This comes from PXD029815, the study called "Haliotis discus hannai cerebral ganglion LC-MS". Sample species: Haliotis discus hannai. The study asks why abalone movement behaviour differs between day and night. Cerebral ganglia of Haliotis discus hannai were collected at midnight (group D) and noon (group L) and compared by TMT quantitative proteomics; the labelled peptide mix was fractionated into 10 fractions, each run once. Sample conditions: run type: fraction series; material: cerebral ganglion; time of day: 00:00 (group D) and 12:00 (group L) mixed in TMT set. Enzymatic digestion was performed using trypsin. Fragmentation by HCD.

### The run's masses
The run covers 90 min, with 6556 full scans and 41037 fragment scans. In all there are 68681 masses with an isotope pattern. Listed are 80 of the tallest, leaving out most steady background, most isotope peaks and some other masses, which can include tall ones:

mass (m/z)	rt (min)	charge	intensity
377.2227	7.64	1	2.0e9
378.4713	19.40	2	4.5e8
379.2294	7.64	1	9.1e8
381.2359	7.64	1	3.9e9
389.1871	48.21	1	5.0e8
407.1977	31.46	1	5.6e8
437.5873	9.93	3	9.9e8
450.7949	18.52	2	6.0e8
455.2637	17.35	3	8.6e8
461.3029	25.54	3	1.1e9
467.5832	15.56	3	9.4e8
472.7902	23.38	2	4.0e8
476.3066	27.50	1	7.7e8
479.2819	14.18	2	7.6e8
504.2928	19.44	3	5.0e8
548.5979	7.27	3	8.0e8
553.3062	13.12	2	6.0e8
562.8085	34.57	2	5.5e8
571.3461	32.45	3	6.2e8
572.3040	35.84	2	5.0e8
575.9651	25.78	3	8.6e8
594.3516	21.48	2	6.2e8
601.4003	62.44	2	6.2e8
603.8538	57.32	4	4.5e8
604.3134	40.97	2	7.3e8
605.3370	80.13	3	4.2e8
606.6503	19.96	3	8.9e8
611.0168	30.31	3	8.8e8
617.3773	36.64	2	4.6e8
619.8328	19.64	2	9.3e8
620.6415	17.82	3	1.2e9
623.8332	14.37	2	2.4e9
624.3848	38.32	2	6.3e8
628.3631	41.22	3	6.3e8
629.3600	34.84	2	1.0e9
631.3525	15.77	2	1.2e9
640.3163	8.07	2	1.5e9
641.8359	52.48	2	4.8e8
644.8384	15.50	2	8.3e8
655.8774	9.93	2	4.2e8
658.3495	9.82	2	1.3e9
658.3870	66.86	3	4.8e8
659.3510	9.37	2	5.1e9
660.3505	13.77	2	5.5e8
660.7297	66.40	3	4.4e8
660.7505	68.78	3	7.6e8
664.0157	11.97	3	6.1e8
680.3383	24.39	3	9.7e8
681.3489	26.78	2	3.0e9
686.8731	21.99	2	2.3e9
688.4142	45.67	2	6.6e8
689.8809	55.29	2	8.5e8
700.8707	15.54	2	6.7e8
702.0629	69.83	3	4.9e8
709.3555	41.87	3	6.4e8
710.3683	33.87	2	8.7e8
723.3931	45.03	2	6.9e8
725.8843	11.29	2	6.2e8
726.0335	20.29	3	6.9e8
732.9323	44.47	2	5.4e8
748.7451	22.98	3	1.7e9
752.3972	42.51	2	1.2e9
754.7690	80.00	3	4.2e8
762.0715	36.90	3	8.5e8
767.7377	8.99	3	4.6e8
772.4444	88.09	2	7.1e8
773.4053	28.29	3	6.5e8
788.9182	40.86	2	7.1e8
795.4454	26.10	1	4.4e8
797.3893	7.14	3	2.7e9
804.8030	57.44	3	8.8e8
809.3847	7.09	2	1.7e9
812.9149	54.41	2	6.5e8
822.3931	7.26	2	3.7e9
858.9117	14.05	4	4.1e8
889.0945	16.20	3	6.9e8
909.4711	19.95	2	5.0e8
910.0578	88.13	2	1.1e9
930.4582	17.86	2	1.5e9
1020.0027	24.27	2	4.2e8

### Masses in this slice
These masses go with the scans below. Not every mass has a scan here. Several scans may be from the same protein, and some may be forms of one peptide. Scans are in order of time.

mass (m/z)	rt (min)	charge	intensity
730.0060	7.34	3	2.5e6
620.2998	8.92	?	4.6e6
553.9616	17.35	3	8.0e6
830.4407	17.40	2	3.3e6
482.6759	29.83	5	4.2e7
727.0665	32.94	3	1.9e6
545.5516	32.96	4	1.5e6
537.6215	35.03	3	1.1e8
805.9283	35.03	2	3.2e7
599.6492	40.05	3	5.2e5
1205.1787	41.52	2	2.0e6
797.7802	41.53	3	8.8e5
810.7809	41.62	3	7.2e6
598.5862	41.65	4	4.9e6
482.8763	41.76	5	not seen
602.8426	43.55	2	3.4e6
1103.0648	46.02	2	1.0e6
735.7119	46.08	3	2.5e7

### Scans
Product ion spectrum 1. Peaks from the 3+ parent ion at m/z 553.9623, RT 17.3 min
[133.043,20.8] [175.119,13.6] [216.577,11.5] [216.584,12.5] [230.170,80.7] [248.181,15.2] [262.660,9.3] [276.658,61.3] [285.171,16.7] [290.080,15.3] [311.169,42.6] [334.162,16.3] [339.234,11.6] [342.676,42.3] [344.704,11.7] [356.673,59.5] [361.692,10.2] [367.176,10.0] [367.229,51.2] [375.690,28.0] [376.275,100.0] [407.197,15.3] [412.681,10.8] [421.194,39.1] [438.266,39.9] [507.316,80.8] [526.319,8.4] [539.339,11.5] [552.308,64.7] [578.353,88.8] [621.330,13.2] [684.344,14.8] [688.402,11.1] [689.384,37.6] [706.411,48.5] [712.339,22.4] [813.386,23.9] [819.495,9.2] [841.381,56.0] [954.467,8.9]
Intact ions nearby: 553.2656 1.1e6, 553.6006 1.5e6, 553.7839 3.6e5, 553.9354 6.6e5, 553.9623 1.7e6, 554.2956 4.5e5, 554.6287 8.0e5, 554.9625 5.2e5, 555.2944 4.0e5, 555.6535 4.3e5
Peptide call: [TMT6plex]-HANC[Carbamidomethyl]EIQAMK[TMT6plex] (prob. 99%)
Explained peaks: 376.275 y1, 578.353 y3, 507.316 y2, 230.170 tag ion, 552.308 b3, 276.658 b3(2+), 356.673 b4(2+), 841.381 b5, 367.229 b1, 706.411 y4, 438.266 b2, 421.194 b5(2+), 689.384 y4-NH3, 813.386 a5, 712.339 b4, 133.043 immonium C(cam), 290.080 internal-C[Carbamidomethyl]E, 684.344 a4, 339.234 a1, 688.402 y4-H2O, 412.681 b5-NH3(2+), 819.495 y5, 954.467 b6

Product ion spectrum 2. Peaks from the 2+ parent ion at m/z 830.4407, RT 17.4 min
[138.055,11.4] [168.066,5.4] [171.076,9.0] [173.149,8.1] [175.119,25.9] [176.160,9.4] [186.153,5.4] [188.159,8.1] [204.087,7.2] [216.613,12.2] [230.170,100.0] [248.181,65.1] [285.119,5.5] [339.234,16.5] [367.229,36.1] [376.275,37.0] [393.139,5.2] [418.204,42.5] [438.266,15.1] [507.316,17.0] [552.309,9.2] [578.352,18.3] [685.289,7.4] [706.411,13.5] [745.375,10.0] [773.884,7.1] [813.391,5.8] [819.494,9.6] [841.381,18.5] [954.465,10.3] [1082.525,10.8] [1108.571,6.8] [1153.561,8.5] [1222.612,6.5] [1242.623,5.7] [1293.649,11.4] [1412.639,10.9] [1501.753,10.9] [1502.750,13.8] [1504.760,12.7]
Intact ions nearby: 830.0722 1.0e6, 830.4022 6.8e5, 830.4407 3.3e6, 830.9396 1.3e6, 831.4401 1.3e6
The same neutral mass as scan 1, in a different charge state and at about the same time. Shared peaks include scan 1's b3, b5, b6, y1, y2, y3, y4 and y5.
Peptide call: [TMT6plex]-HANC[Carbamidomethyl]EIQAMK[TMT6plex] (prob. 99%)
Explained peaks: 230.170 tag ion, 376.275 y1, 367.229 b1, 841.381 b5, 578.352 y3, 507.316 y2, 339.234 a1, 438.266 b2, 706.411 y4, 1293.649 y9, 1082.525 b7, 954.465 b6, 819.494 y5, 552.309 b3, 1153.561 b8, 1108.571 y7, 1222.612 y8, 813.391 a5

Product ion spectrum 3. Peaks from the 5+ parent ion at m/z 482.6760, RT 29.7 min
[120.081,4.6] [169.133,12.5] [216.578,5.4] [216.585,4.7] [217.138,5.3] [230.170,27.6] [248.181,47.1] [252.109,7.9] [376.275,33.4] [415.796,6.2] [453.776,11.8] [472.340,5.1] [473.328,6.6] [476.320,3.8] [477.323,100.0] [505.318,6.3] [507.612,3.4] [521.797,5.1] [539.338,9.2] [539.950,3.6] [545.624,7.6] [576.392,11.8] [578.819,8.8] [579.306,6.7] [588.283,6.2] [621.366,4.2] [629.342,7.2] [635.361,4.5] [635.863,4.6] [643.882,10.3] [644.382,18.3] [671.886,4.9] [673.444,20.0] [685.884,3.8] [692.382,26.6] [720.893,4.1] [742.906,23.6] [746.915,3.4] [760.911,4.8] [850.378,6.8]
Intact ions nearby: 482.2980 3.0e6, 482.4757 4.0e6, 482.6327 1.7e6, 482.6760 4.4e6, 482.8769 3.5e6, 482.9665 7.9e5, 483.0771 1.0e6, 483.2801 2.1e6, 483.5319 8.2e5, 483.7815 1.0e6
Peptide call: [TMT6plex]-TPLRPFSDNINHNPVTK[TMT6plex] as its M+1 isotope (prob. 90%)
Explained peaks: 477.323 y2, 376.275 y1, 230.170 tag ion, 742.906 b11(2+), 673.444 y4, 453.776 y6-H2O(2+), 576.392 y3, 252.109 internal-NH, 629.342 b9(2+), 579.306 b13(3+), 120.081 immonium F, 685.884 b10(2+)

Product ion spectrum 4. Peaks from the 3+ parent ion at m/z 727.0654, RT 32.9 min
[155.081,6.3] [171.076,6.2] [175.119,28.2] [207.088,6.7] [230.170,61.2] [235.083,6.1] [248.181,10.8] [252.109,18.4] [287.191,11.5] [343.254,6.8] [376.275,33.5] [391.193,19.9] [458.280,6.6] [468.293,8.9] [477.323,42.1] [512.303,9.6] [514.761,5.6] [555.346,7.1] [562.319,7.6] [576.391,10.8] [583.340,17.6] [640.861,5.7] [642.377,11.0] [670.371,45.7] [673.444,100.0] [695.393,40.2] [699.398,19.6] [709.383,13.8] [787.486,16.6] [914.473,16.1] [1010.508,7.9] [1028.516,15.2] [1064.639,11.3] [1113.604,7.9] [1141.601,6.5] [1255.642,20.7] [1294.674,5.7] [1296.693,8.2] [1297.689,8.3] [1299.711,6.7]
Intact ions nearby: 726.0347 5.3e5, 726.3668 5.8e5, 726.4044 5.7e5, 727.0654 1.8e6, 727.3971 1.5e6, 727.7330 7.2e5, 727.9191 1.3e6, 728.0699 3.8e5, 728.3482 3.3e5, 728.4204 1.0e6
Peptide call: TPLRPFSDNINHNPVTK[TMT6plex] (prob. 99%)
Explained peaks: 673.444 y4, 230.170 tag ion, 477.323 y2, 695.393 b6-NH3, 376.275 y1, 1255.642 b11, 252.109 internal-NH, 787.486 y5, 914.473 b8, 1028.516 b9, 576.391 y3, 468.293 b4, 1113.604 a10, 1010.508 b9-H2O, 1141.601 b10, 514.761 b9(2+)

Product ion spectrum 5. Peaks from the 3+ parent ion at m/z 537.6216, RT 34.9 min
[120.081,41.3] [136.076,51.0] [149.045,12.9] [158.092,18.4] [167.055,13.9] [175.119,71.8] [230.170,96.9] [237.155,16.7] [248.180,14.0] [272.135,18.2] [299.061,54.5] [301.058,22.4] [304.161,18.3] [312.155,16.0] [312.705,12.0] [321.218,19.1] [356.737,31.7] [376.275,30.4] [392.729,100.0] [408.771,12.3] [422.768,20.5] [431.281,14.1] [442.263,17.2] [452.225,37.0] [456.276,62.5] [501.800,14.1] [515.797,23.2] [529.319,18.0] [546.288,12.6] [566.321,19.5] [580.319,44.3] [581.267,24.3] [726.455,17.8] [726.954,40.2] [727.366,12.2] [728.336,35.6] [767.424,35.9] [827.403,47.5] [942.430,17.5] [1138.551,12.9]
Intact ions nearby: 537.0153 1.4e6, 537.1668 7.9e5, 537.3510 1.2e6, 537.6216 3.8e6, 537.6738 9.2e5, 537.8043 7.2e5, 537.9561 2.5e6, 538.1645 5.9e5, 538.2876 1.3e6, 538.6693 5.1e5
Peptide call: [TMT6plex]-SRPVDVFEYNR (prob. 99%)
Explained peaks: 392.729 b5(2+), 230.170 tag ion, 175.119 y1, 456.276 b2-NH3, 136.076 immonium Y, 827.403 y6, 580.319 b8(2+), 120.081 immonium F, 452.225 y3, 767.424 b5-NH3, 728.336 y5, 581.267 y4, 515.797 b7(2+), 158.092 y1-NH3, 272.135 y2-NH3, 942.430 y7, 442.263 b6(2+), 237.155 b2(2+), 312.155 internal-PVD, 1138.551 y9

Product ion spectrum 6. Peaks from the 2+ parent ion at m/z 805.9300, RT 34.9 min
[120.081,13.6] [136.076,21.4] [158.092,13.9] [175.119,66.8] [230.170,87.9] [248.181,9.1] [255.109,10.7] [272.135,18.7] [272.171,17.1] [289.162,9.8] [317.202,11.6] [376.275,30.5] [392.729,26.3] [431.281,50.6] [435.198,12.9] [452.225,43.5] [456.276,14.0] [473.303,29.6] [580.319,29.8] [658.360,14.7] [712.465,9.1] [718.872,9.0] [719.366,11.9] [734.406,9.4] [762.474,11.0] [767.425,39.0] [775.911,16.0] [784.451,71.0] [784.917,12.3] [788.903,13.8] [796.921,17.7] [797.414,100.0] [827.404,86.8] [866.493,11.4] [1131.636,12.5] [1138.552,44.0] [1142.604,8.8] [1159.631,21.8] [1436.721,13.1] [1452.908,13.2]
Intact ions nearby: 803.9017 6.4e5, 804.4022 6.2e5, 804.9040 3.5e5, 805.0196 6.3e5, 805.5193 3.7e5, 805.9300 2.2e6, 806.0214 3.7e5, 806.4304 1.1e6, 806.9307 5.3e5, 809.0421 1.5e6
The same neutral mass as scan 5, in a different charge state and at about the same time. The peaks in common include that scan's b5(2+), b8(2+), y1, y3, y6 and y9.
Peptide call: [TMT6plex]-SRPVDVFEYNR (prob. 99%)
Explained peaks: 797.414 precursor-NH3(2+), 230.170 tag ion, 827.404 y6, 784.451 b5, 175.119 y1, 1138.552 y9, 452.225 y3, 767.425 b5-NH3, 580.319 b8(2+), 473.303 b2, 392.729 b5(2+), 1159.631 b8, 136.076 immonium Y, 272.135 y2-NH3, 796.921 precursor-H2O(2+), 456.276 b2-NH3, 158.092 y1-NH3, 120.081 immonium F, 435.198 y3-NH3, 1131.636 a8, 317.202 b1, 866.493 b6-NH3, 289.162 y2, 718.872 b10(2+), 1142.604 b8-NH3

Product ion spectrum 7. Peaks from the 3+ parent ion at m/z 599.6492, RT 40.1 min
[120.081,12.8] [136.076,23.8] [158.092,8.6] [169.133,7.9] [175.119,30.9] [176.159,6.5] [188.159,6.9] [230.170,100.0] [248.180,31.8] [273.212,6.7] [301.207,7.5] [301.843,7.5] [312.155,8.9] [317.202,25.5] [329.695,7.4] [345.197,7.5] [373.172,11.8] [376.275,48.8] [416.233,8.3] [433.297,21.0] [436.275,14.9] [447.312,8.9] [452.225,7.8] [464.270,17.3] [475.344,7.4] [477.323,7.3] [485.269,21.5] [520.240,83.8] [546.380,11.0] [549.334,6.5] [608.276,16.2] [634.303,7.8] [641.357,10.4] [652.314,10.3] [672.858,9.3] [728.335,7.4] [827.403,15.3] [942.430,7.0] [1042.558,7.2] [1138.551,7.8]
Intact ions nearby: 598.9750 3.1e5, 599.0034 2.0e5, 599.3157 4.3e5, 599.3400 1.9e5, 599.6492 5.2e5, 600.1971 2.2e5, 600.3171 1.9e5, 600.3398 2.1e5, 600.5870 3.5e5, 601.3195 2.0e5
Peptide call: [TMT6plex]-ANSRPVDVFEYNR as its M+1 isotope (prob. 99%)
Explained peaks: 230.170 tag ion, 175.119 y1, 136.076 immonium Y, 485.269 b7(2+), 827.403 y6, 120.081 immonium F, 641.357 b4-NH3, 672.858 b10(2+), 312.155 internal-PVD, 158.092 y1-NH3, 452.225 y3, 1138.551 y9, 301.207 b1, 329.695 b4(2+), 728.335 y5, 942.430 y7, 273.212 a1

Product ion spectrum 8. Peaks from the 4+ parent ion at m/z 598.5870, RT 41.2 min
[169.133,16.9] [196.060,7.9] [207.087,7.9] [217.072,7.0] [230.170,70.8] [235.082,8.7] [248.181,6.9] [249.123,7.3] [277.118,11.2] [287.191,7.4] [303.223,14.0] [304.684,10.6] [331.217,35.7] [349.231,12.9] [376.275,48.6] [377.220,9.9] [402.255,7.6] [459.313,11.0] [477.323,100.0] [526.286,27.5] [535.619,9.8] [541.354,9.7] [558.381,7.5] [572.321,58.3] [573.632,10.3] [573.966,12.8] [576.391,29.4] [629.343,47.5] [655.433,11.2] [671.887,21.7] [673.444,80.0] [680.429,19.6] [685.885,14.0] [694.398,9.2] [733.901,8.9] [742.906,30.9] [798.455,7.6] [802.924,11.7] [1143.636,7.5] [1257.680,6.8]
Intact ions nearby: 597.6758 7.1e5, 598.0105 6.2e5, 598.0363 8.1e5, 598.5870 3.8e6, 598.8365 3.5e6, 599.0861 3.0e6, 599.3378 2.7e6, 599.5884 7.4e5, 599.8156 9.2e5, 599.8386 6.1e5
Peptide call: [TMT6plex]-TPLRPFSDNINHN[Ammonia-loss]PVTK[TMT6plex] (prob. 45%); alternatively [TMT6plex]-TPLRPFSDNIN[Ammonia-loss]HNPVTK[TMT6plex] (prob. 20%)
The peaks do not settle the modification site.
Explained peaks (best match): 477.323 y2, 673.444 y4, 230.170 tag ion, 572.321 b8(2+), 376.275 y1, 629.343 b9(2+), 331.217 b1, 742.906 b11(2+), 576.391 y3, 680.429 b4-NH3, 303.223 a1, 685.885 b10(2+), 349.231 b4(2+), 573.966 b13(3+) isotope, 802.924 b12-NH3(2+), 655.433 y4-H2O, 459.313 y2-H2O, 573.632 b13(3+), 377.220 y5-NH3(2+), 541.354 b3, 733.901 b11-H2O(2+), 235.082 internal-HN[Ammonia-loss], 207.087 internal-HN[Ammonia-loss]-CO, 558.381 y3-H2O, 1143.636 b8, 1257.680 b9

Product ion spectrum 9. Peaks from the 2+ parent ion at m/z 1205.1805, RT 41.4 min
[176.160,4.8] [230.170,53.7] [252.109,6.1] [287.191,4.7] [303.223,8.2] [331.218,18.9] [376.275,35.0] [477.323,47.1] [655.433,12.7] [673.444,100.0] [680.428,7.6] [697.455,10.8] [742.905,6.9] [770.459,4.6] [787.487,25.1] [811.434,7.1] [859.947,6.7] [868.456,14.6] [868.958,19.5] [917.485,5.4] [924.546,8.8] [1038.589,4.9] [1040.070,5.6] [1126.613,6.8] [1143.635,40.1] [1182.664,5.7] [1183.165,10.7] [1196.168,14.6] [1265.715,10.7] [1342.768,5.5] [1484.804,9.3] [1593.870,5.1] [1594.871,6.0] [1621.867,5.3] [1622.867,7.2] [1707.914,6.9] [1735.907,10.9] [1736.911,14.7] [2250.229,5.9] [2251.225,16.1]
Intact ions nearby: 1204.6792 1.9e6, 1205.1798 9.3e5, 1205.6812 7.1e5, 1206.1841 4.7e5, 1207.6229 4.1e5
Peptide call: [TMT6plex]-TPLRPFSDNINHNPVTK[TMT6plex] as its M+1 isotope (prob. 99%)
Explained peaks: 673.444 y4, 230.170 tag ion, 477.323 y2, 1143.635 b8, 376.275 y1, 787.487 y5, 868.958 b13(2+) isotope, 331.218 b1, 1736.911 b13 isotope, 1196.168 precursor-NH3(2+), 868.456 b13(2+), 655.433 y4-H2O, 1735.907 b13, 697.455 b4, 1265.715 y9, 1484.804 b11, 924.546 y6, 303.223 a1, 680.428 b4-NH3, 1622.867 b12 isotope, 811.434 b12(2+), 1707.914 a13, 742.905 b11(2+), 1126.613 b8-NH3, 859.947 b13-NH3(2+), 252.109 internal-NH, 1594.871 a12 isotope, 1621.867 b12, 1593.870 a12, 1038.589 y7, 770.459 y5-NH3

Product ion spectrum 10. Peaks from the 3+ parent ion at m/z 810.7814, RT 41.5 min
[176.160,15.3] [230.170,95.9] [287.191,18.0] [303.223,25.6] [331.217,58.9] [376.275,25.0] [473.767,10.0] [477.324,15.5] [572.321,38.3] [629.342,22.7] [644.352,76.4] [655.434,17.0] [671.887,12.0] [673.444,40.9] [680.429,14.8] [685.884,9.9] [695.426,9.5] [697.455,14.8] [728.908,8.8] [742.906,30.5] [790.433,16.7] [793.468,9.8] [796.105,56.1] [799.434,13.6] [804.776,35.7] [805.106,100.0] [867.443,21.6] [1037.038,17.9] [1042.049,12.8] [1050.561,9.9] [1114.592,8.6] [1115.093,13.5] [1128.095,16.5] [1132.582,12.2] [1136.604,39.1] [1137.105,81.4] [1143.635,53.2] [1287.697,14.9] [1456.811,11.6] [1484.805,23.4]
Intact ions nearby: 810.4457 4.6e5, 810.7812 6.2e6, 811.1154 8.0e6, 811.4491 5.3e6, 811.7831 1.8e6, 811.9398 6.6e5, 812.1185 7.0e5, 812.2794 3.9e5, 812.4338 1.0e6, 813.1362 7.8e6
Peptide call: unknown

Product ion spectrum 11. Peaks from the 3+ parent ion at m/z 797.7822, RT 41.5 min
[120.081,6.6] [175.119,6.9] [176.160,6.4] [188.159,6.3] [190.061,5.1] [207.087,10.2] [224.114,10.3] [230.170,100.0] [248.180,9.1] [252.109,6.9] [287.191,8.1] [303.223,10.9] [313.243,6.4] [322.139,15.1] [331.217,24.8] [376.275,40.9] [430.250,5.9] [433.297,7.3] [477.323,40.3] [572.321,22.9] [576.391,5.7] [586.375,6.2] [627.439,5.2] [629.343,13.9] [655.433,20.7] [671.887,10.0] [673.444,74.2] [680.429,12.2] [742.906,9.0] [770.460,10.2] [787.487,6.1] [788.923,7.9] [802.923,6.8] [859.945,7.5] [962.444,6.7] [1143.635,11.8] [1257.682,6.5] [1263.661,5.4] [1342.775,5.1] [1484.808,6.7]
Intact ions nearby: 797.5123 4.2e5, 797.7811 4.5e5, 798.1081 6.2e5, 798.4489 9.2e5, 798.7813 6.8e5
Peptide call: no confident match

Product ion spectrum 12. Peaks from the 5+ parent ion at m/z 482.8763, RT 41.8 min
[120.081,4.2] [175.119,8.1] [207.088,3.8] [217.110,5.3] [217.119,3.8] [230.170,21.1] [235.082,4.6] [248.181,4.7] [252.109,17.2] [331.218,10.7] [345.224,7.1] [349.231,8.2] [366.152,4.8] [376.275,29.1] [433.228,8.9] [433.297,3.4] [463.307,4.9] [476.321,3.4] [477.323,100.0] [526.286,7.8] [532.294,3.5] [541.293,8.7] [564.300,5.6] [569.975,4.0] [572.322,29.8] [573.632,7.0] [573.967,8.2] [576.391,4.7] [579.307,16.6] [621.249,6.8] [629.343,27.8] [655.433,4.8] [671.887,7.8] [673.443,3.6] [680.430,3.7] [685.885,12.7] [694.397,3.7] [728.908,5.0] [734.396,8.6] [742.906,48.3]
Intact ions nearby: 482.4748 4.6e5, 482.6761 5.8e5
Peptide call: [TMT6plex]-TPLRPFSDNINHNPVTK[TMT6plex] as its M+2 isotope (prob. 99%)
Explained peaks: 477.323 y2, 742.906 b11(2+), 572.322 b8(2+), 376.275 y1, 629.343 b9(2+), 230.170 tag ion, 252.109 internal-NH, 579.307 b13(3+), 685.885 b10(2+), 331.218 b1, 541.293 b12(3+), 734.396 y11(2+), 349.231 b4(2+), 655.433 y4-H2O, 366.152 internal-NHN, 576.391 y3, 120.081 immonium F, 680.430 b4-NH3, 673.443 y4

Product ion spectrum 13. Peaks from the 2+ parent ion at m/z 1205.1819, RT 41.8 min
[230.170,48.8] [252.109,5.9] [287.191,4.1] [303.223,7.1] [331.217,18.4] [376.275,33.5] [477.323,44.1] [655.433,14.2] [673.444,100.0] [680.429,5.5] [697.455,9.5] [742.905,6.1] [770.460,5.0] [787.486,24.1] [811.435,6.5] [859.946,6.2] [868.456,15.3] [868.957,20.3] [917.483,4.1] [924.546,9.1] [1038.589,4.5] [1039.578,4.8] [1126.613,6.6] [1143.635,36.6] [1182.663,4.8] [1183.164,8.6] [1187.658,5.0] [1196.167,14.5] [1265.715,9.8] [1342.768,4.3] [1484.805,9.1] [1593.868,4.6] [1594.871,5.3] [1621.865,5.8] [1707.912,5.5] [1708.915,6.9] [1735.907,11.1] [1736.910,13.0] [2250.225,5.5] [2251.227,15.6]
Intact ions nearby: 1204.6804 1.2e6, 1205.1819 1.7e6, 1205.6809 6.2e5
Peptide call: [TMT6plex]-TPLRPFSDNINHNPVTK[TMT6plex] as its M+1 isotope (prob. 99%)
Explained peaks: 673.444 y4, 230.170 tag ion, 477.323 y2, 1143.635 b8, 376.275 y1, 787.486 y5, 868.957 b13(2+) isotope, 331.217 b1, 868.456 b13(2+), 1196.167 precursor-NH3(2+), 655.433 y4-H2O, 1736.910 b13 isotope, 1735.907 b13, 1265.715 y9, 697.455 b4, 924.546 y6, 1484.805 b11, 303.223 a1, 1708.915 a13 isotope, 1126.613 b8-NH3, 811.435 b12(2+), 859.946 b13-NH3(2+), 742.905 b11(2+), 252.109 internal-NH, 1621.865 b12, 680.429 b4-NH3, 1707.912 a13, 1594.871 a12 isotope, 770.460 y5-NH3, 1039.578 y16(2+), 1593.868 a12, 1038.589 y7

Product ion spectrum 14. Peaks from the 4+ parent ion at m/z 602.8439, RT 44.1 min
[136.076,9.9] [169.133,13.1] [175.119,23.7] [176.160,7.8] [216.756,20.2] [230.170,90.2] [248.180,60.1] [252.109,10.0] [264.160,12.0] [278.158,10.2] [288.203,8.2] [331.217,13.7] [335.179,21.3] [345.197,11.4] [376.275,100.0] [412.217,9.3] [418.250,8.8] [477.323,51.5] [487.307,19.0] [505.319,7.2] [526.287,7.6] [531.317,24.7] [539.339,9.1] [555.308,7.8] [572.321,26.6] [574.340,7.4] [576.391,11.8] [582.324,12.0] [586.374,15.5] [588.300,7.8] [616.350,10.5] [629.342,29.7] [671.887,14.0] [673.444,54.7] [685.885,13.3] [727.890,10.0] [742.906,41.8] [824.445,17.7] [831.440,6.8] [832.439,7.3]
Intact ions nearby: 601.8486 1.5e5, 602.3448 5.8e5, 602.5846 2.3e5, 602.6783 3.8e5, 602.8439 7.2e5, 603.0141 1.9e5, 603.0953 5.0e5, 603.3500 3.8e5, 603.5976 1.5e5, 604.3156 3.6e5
Compared with scan 4, the neutral mass is about 229.17 Da heavier. Recurring here: that scan's y1, y2, y3 and y4. Moved by the same mass, divided by the ion's charge: that scan's b9(2+) to 629.342.
Peptide call: [TMT6plex]-TPLRPFSDNINHNPVTK[TMT6plex] (prob. 99%)
Explained peaks: 376.275 y1, 230.170 tag ion, 673.444 y4, 477.323 y2, 742.906 b11(2+), 629.342 b9(2+), 572.321 b8(2+), 331.217 b1, 685.885 b10(2+), 576.391 y3, 252.109 internal-NH, 412.217 internal-NPVT

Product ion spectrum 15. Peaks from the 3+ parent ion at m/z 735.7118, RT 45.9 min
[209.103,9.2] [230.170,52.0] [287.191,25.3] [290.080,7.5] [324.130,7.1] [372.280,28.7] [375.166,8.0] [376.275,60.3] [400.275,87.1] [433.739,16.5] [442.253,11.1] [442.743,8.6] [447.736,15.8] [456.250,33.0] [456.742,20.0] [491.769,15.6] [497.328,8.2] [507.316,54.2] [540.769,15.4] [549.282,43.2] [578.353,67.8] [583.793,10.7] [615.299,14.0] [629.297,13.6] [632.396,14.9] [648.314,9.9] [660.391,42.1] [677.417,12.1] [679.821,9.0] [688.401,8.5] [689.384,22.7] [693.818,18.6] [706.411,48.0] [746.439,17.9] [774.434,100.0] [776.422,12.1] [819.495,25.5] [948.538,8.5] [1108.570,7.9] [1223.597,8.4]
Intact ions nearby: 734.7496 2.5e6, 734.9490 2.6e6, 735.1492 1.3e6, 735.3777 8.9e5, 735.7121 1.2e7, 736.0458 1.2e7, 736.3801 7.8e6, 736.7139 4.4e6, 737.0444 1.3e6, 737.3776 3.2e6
Relative to scan 2, the neutral mass is about 545.25 Da heavier. The peaks in common include that scan's y1, y2, y3, y4, y5 and y7.
Peptide call: [TMT6plex]-GLPYNHAN[Deamidated]C[Carbamidomethyl]EIQAMK[TMT6plex] (prob. 99%)
Explained peaks: 774.434 b5, 400.275 b2, 578.353 y3, 376.275 y1, 507.316 y2, 230.170 tag ion, 706.411 y4, 549.282 b8(2+), 660.391 b4, 456.250 b6(2+), 372.280 a2, 819.495 y5, 287.191 b1, 689.384 y4-NH3, 693.818 b10(2+), 746.439 a5, 447.736 b6-NH3(2+), 491.769 b7(2+), 540.769 b8-NH3(2+), 632.396 a4, 629.297 b9(2+), 209.103 internal-HA, 688.401 y4-H2O, 948.538 y6, 1223.597 y8, 497.328 b3, 375.166 internal-PYN, 1108.570 y7, 290.080 internal-C[Carbamidomethyl]E, 324.130 internal-HAN[Deamidated]

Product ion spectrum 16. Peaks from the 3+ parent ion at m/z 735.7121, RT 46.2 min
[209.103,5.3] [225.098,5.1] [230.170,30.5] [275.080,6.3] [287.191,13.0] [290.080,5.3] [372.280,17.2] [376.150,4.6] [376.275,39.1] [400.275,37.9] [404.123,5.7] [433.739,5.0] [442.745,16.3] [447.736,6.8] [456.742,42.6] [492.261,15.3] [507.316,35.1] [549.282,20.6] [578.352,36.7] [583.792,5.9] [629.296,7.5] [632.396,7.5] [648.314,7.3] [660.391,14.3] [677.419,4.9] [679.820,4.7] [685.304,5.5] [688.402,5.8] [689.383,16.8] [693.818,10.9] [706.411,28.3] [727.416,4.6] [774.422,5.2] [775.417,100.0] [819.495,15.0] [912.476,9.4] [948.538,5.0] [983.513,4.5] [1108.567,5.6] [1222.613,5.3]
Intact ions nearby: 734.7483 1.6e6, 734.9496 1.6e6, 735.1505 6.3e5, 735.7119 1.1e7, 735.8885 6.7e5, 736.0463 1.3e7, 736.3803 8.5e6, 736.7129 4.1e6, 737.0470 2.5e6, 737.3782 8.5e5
Same precursor as scan 15 and at about the same time. A modification may sit on another residue here, which would move the fragments between the two sites. Shared peaks include that scan's b10(2+), y1, y2, y3, y4, y5, y6 and y7.
Peptide call: [TMT6plex]-GLPYN[Deamidated]HANC[Carbamidomethyl]EIQAMK[TMT6plex] (prob. 99%)
Explained peaks: 775.417 b5, 456.742 b6(2+), 376.275 y1, 400.275 b2, 578.352 y3, 507.316 y2, 230.170 tag ion, 706.411 y4, 549.282 b8(2+), 372.280 a2, 689.383 y4-NH3, 492.261 b7(2+), 819.495 y5, 660.391 b4, 287.191 b1, 693.818 b10(2+), 912.476 b6, 629.296 b9(2+), 632.396 a4, 447.736 b6-H2O(2+), 275.080 internal-NC[Carbamidomethyl], 688.402 y4-H2O, 404.123 internal-NC[Carbamidomethyl]E, 1108.567 y7, 685.304 b10-NH3(2+), 1222.613 y8, 290.080 internal-C[Carbamidomethyl]E, 209.103 internal-HA, 948.538 y6, 376.150 internal-PYN[Deamidated], 983.513 b7

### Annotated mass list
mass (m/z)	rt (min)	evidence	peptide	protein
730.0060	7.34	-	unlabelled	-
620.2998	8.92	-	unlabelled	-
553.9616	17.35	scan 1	[TMT6plex]-HANC[Carbamidomethyl]EIQAMK[TMT6plex]	Hemocyanin type 1 (A0A7R6RYX0)
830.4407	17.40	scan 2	[TMT6plex]-HANC[Carbamidomethyl]EIQAMK[TMT6plex]	Hemocyanin type 1 (A0A7R6RYX0)
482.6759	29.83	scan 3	[TMT6plex]-TPLRPFSDNINHNPVTK[TMT6plex] as its M+1 isotope	Hemocyanin type 1 (A0A7R6RYX0)
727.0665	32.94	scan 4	TPLRPFSDNINHNPVTK[TMT6plex]	Hemocyanin type 1 (A0A7R6RYX0)
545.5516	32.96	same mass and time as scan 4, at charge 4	TPLRPFSDNINHNPVTK[TMT6plex]	Hemocyanin type 1 (A0A7R6RYX0)
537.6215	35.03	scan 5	[TMT6plex]-SRPVDVFEYNR	Hemocyanin type 1 (A0A7R6RYX0)
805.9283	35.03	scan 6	[TMT6plex]-SRPVDVFEYNR	Hemocyanin type 1 (A0A7R6RYX0)
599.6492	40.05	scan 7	[TMT6plex]-ANSRPVDVFEYNR as its M+1 isotope	Hemocyanin type 1 (A0A7R6RYX0)
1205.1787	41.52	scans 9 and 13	[TMT6plex]-TPLRPFSDNINHNPVTK[TMT6plex] as its M+1 isotope	Hemocyanin type 1 (A0A7R6RYX0)
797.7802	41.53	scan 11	unlabelled	-
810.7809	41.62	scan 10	unlabelled	-
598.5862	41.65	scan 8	[TMT6plex]-TPLRPFSDNINHN[Ammonia-loss]PVTK[TMT6plex] (only a guess)	Hemocyanin type 1 (A0A7R6RYX0), if the peptide is right
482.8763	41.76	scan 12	[TMT6plex]-TPLRPFSDNINHNPVTK[TMT6plex] as its M+2 isotope	Hemocyanin type 1 (A0A7R6RYX0)
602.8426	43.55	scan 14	[TMT6plex]-TPLRPFSDNINHNPVTK[TMT6plex]	Hemocyanin type 1 (A0A7R6RYX0)
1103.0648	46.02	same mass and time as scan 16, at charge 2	[TMT6plex]-GLPYN[Deamidated]HANC[Carbamidomethyl]EIQAMK[TMT6plex]	Hemocyanin type 1 (A0A7R6RYX0)
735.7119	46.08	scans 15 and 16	[TMT6plex]-GLPYNHAN[Deamidated]C[Carbamidomethyl]EIQAMK[TMT6plex]	Hemocyanin type 1 (A0A7R6RYX0)

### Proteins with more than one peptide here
- Scans 1, 2, 3, 4, 5, 6, 7, 9, 12, 13, 14, 15 and 16: 5 peptides of Hemocyanin type 1 (A0A7R6RYX0, Haliotis discus). These scans cover residues 2738-2782 of its 3420 residues. Scan 8 may belong here too.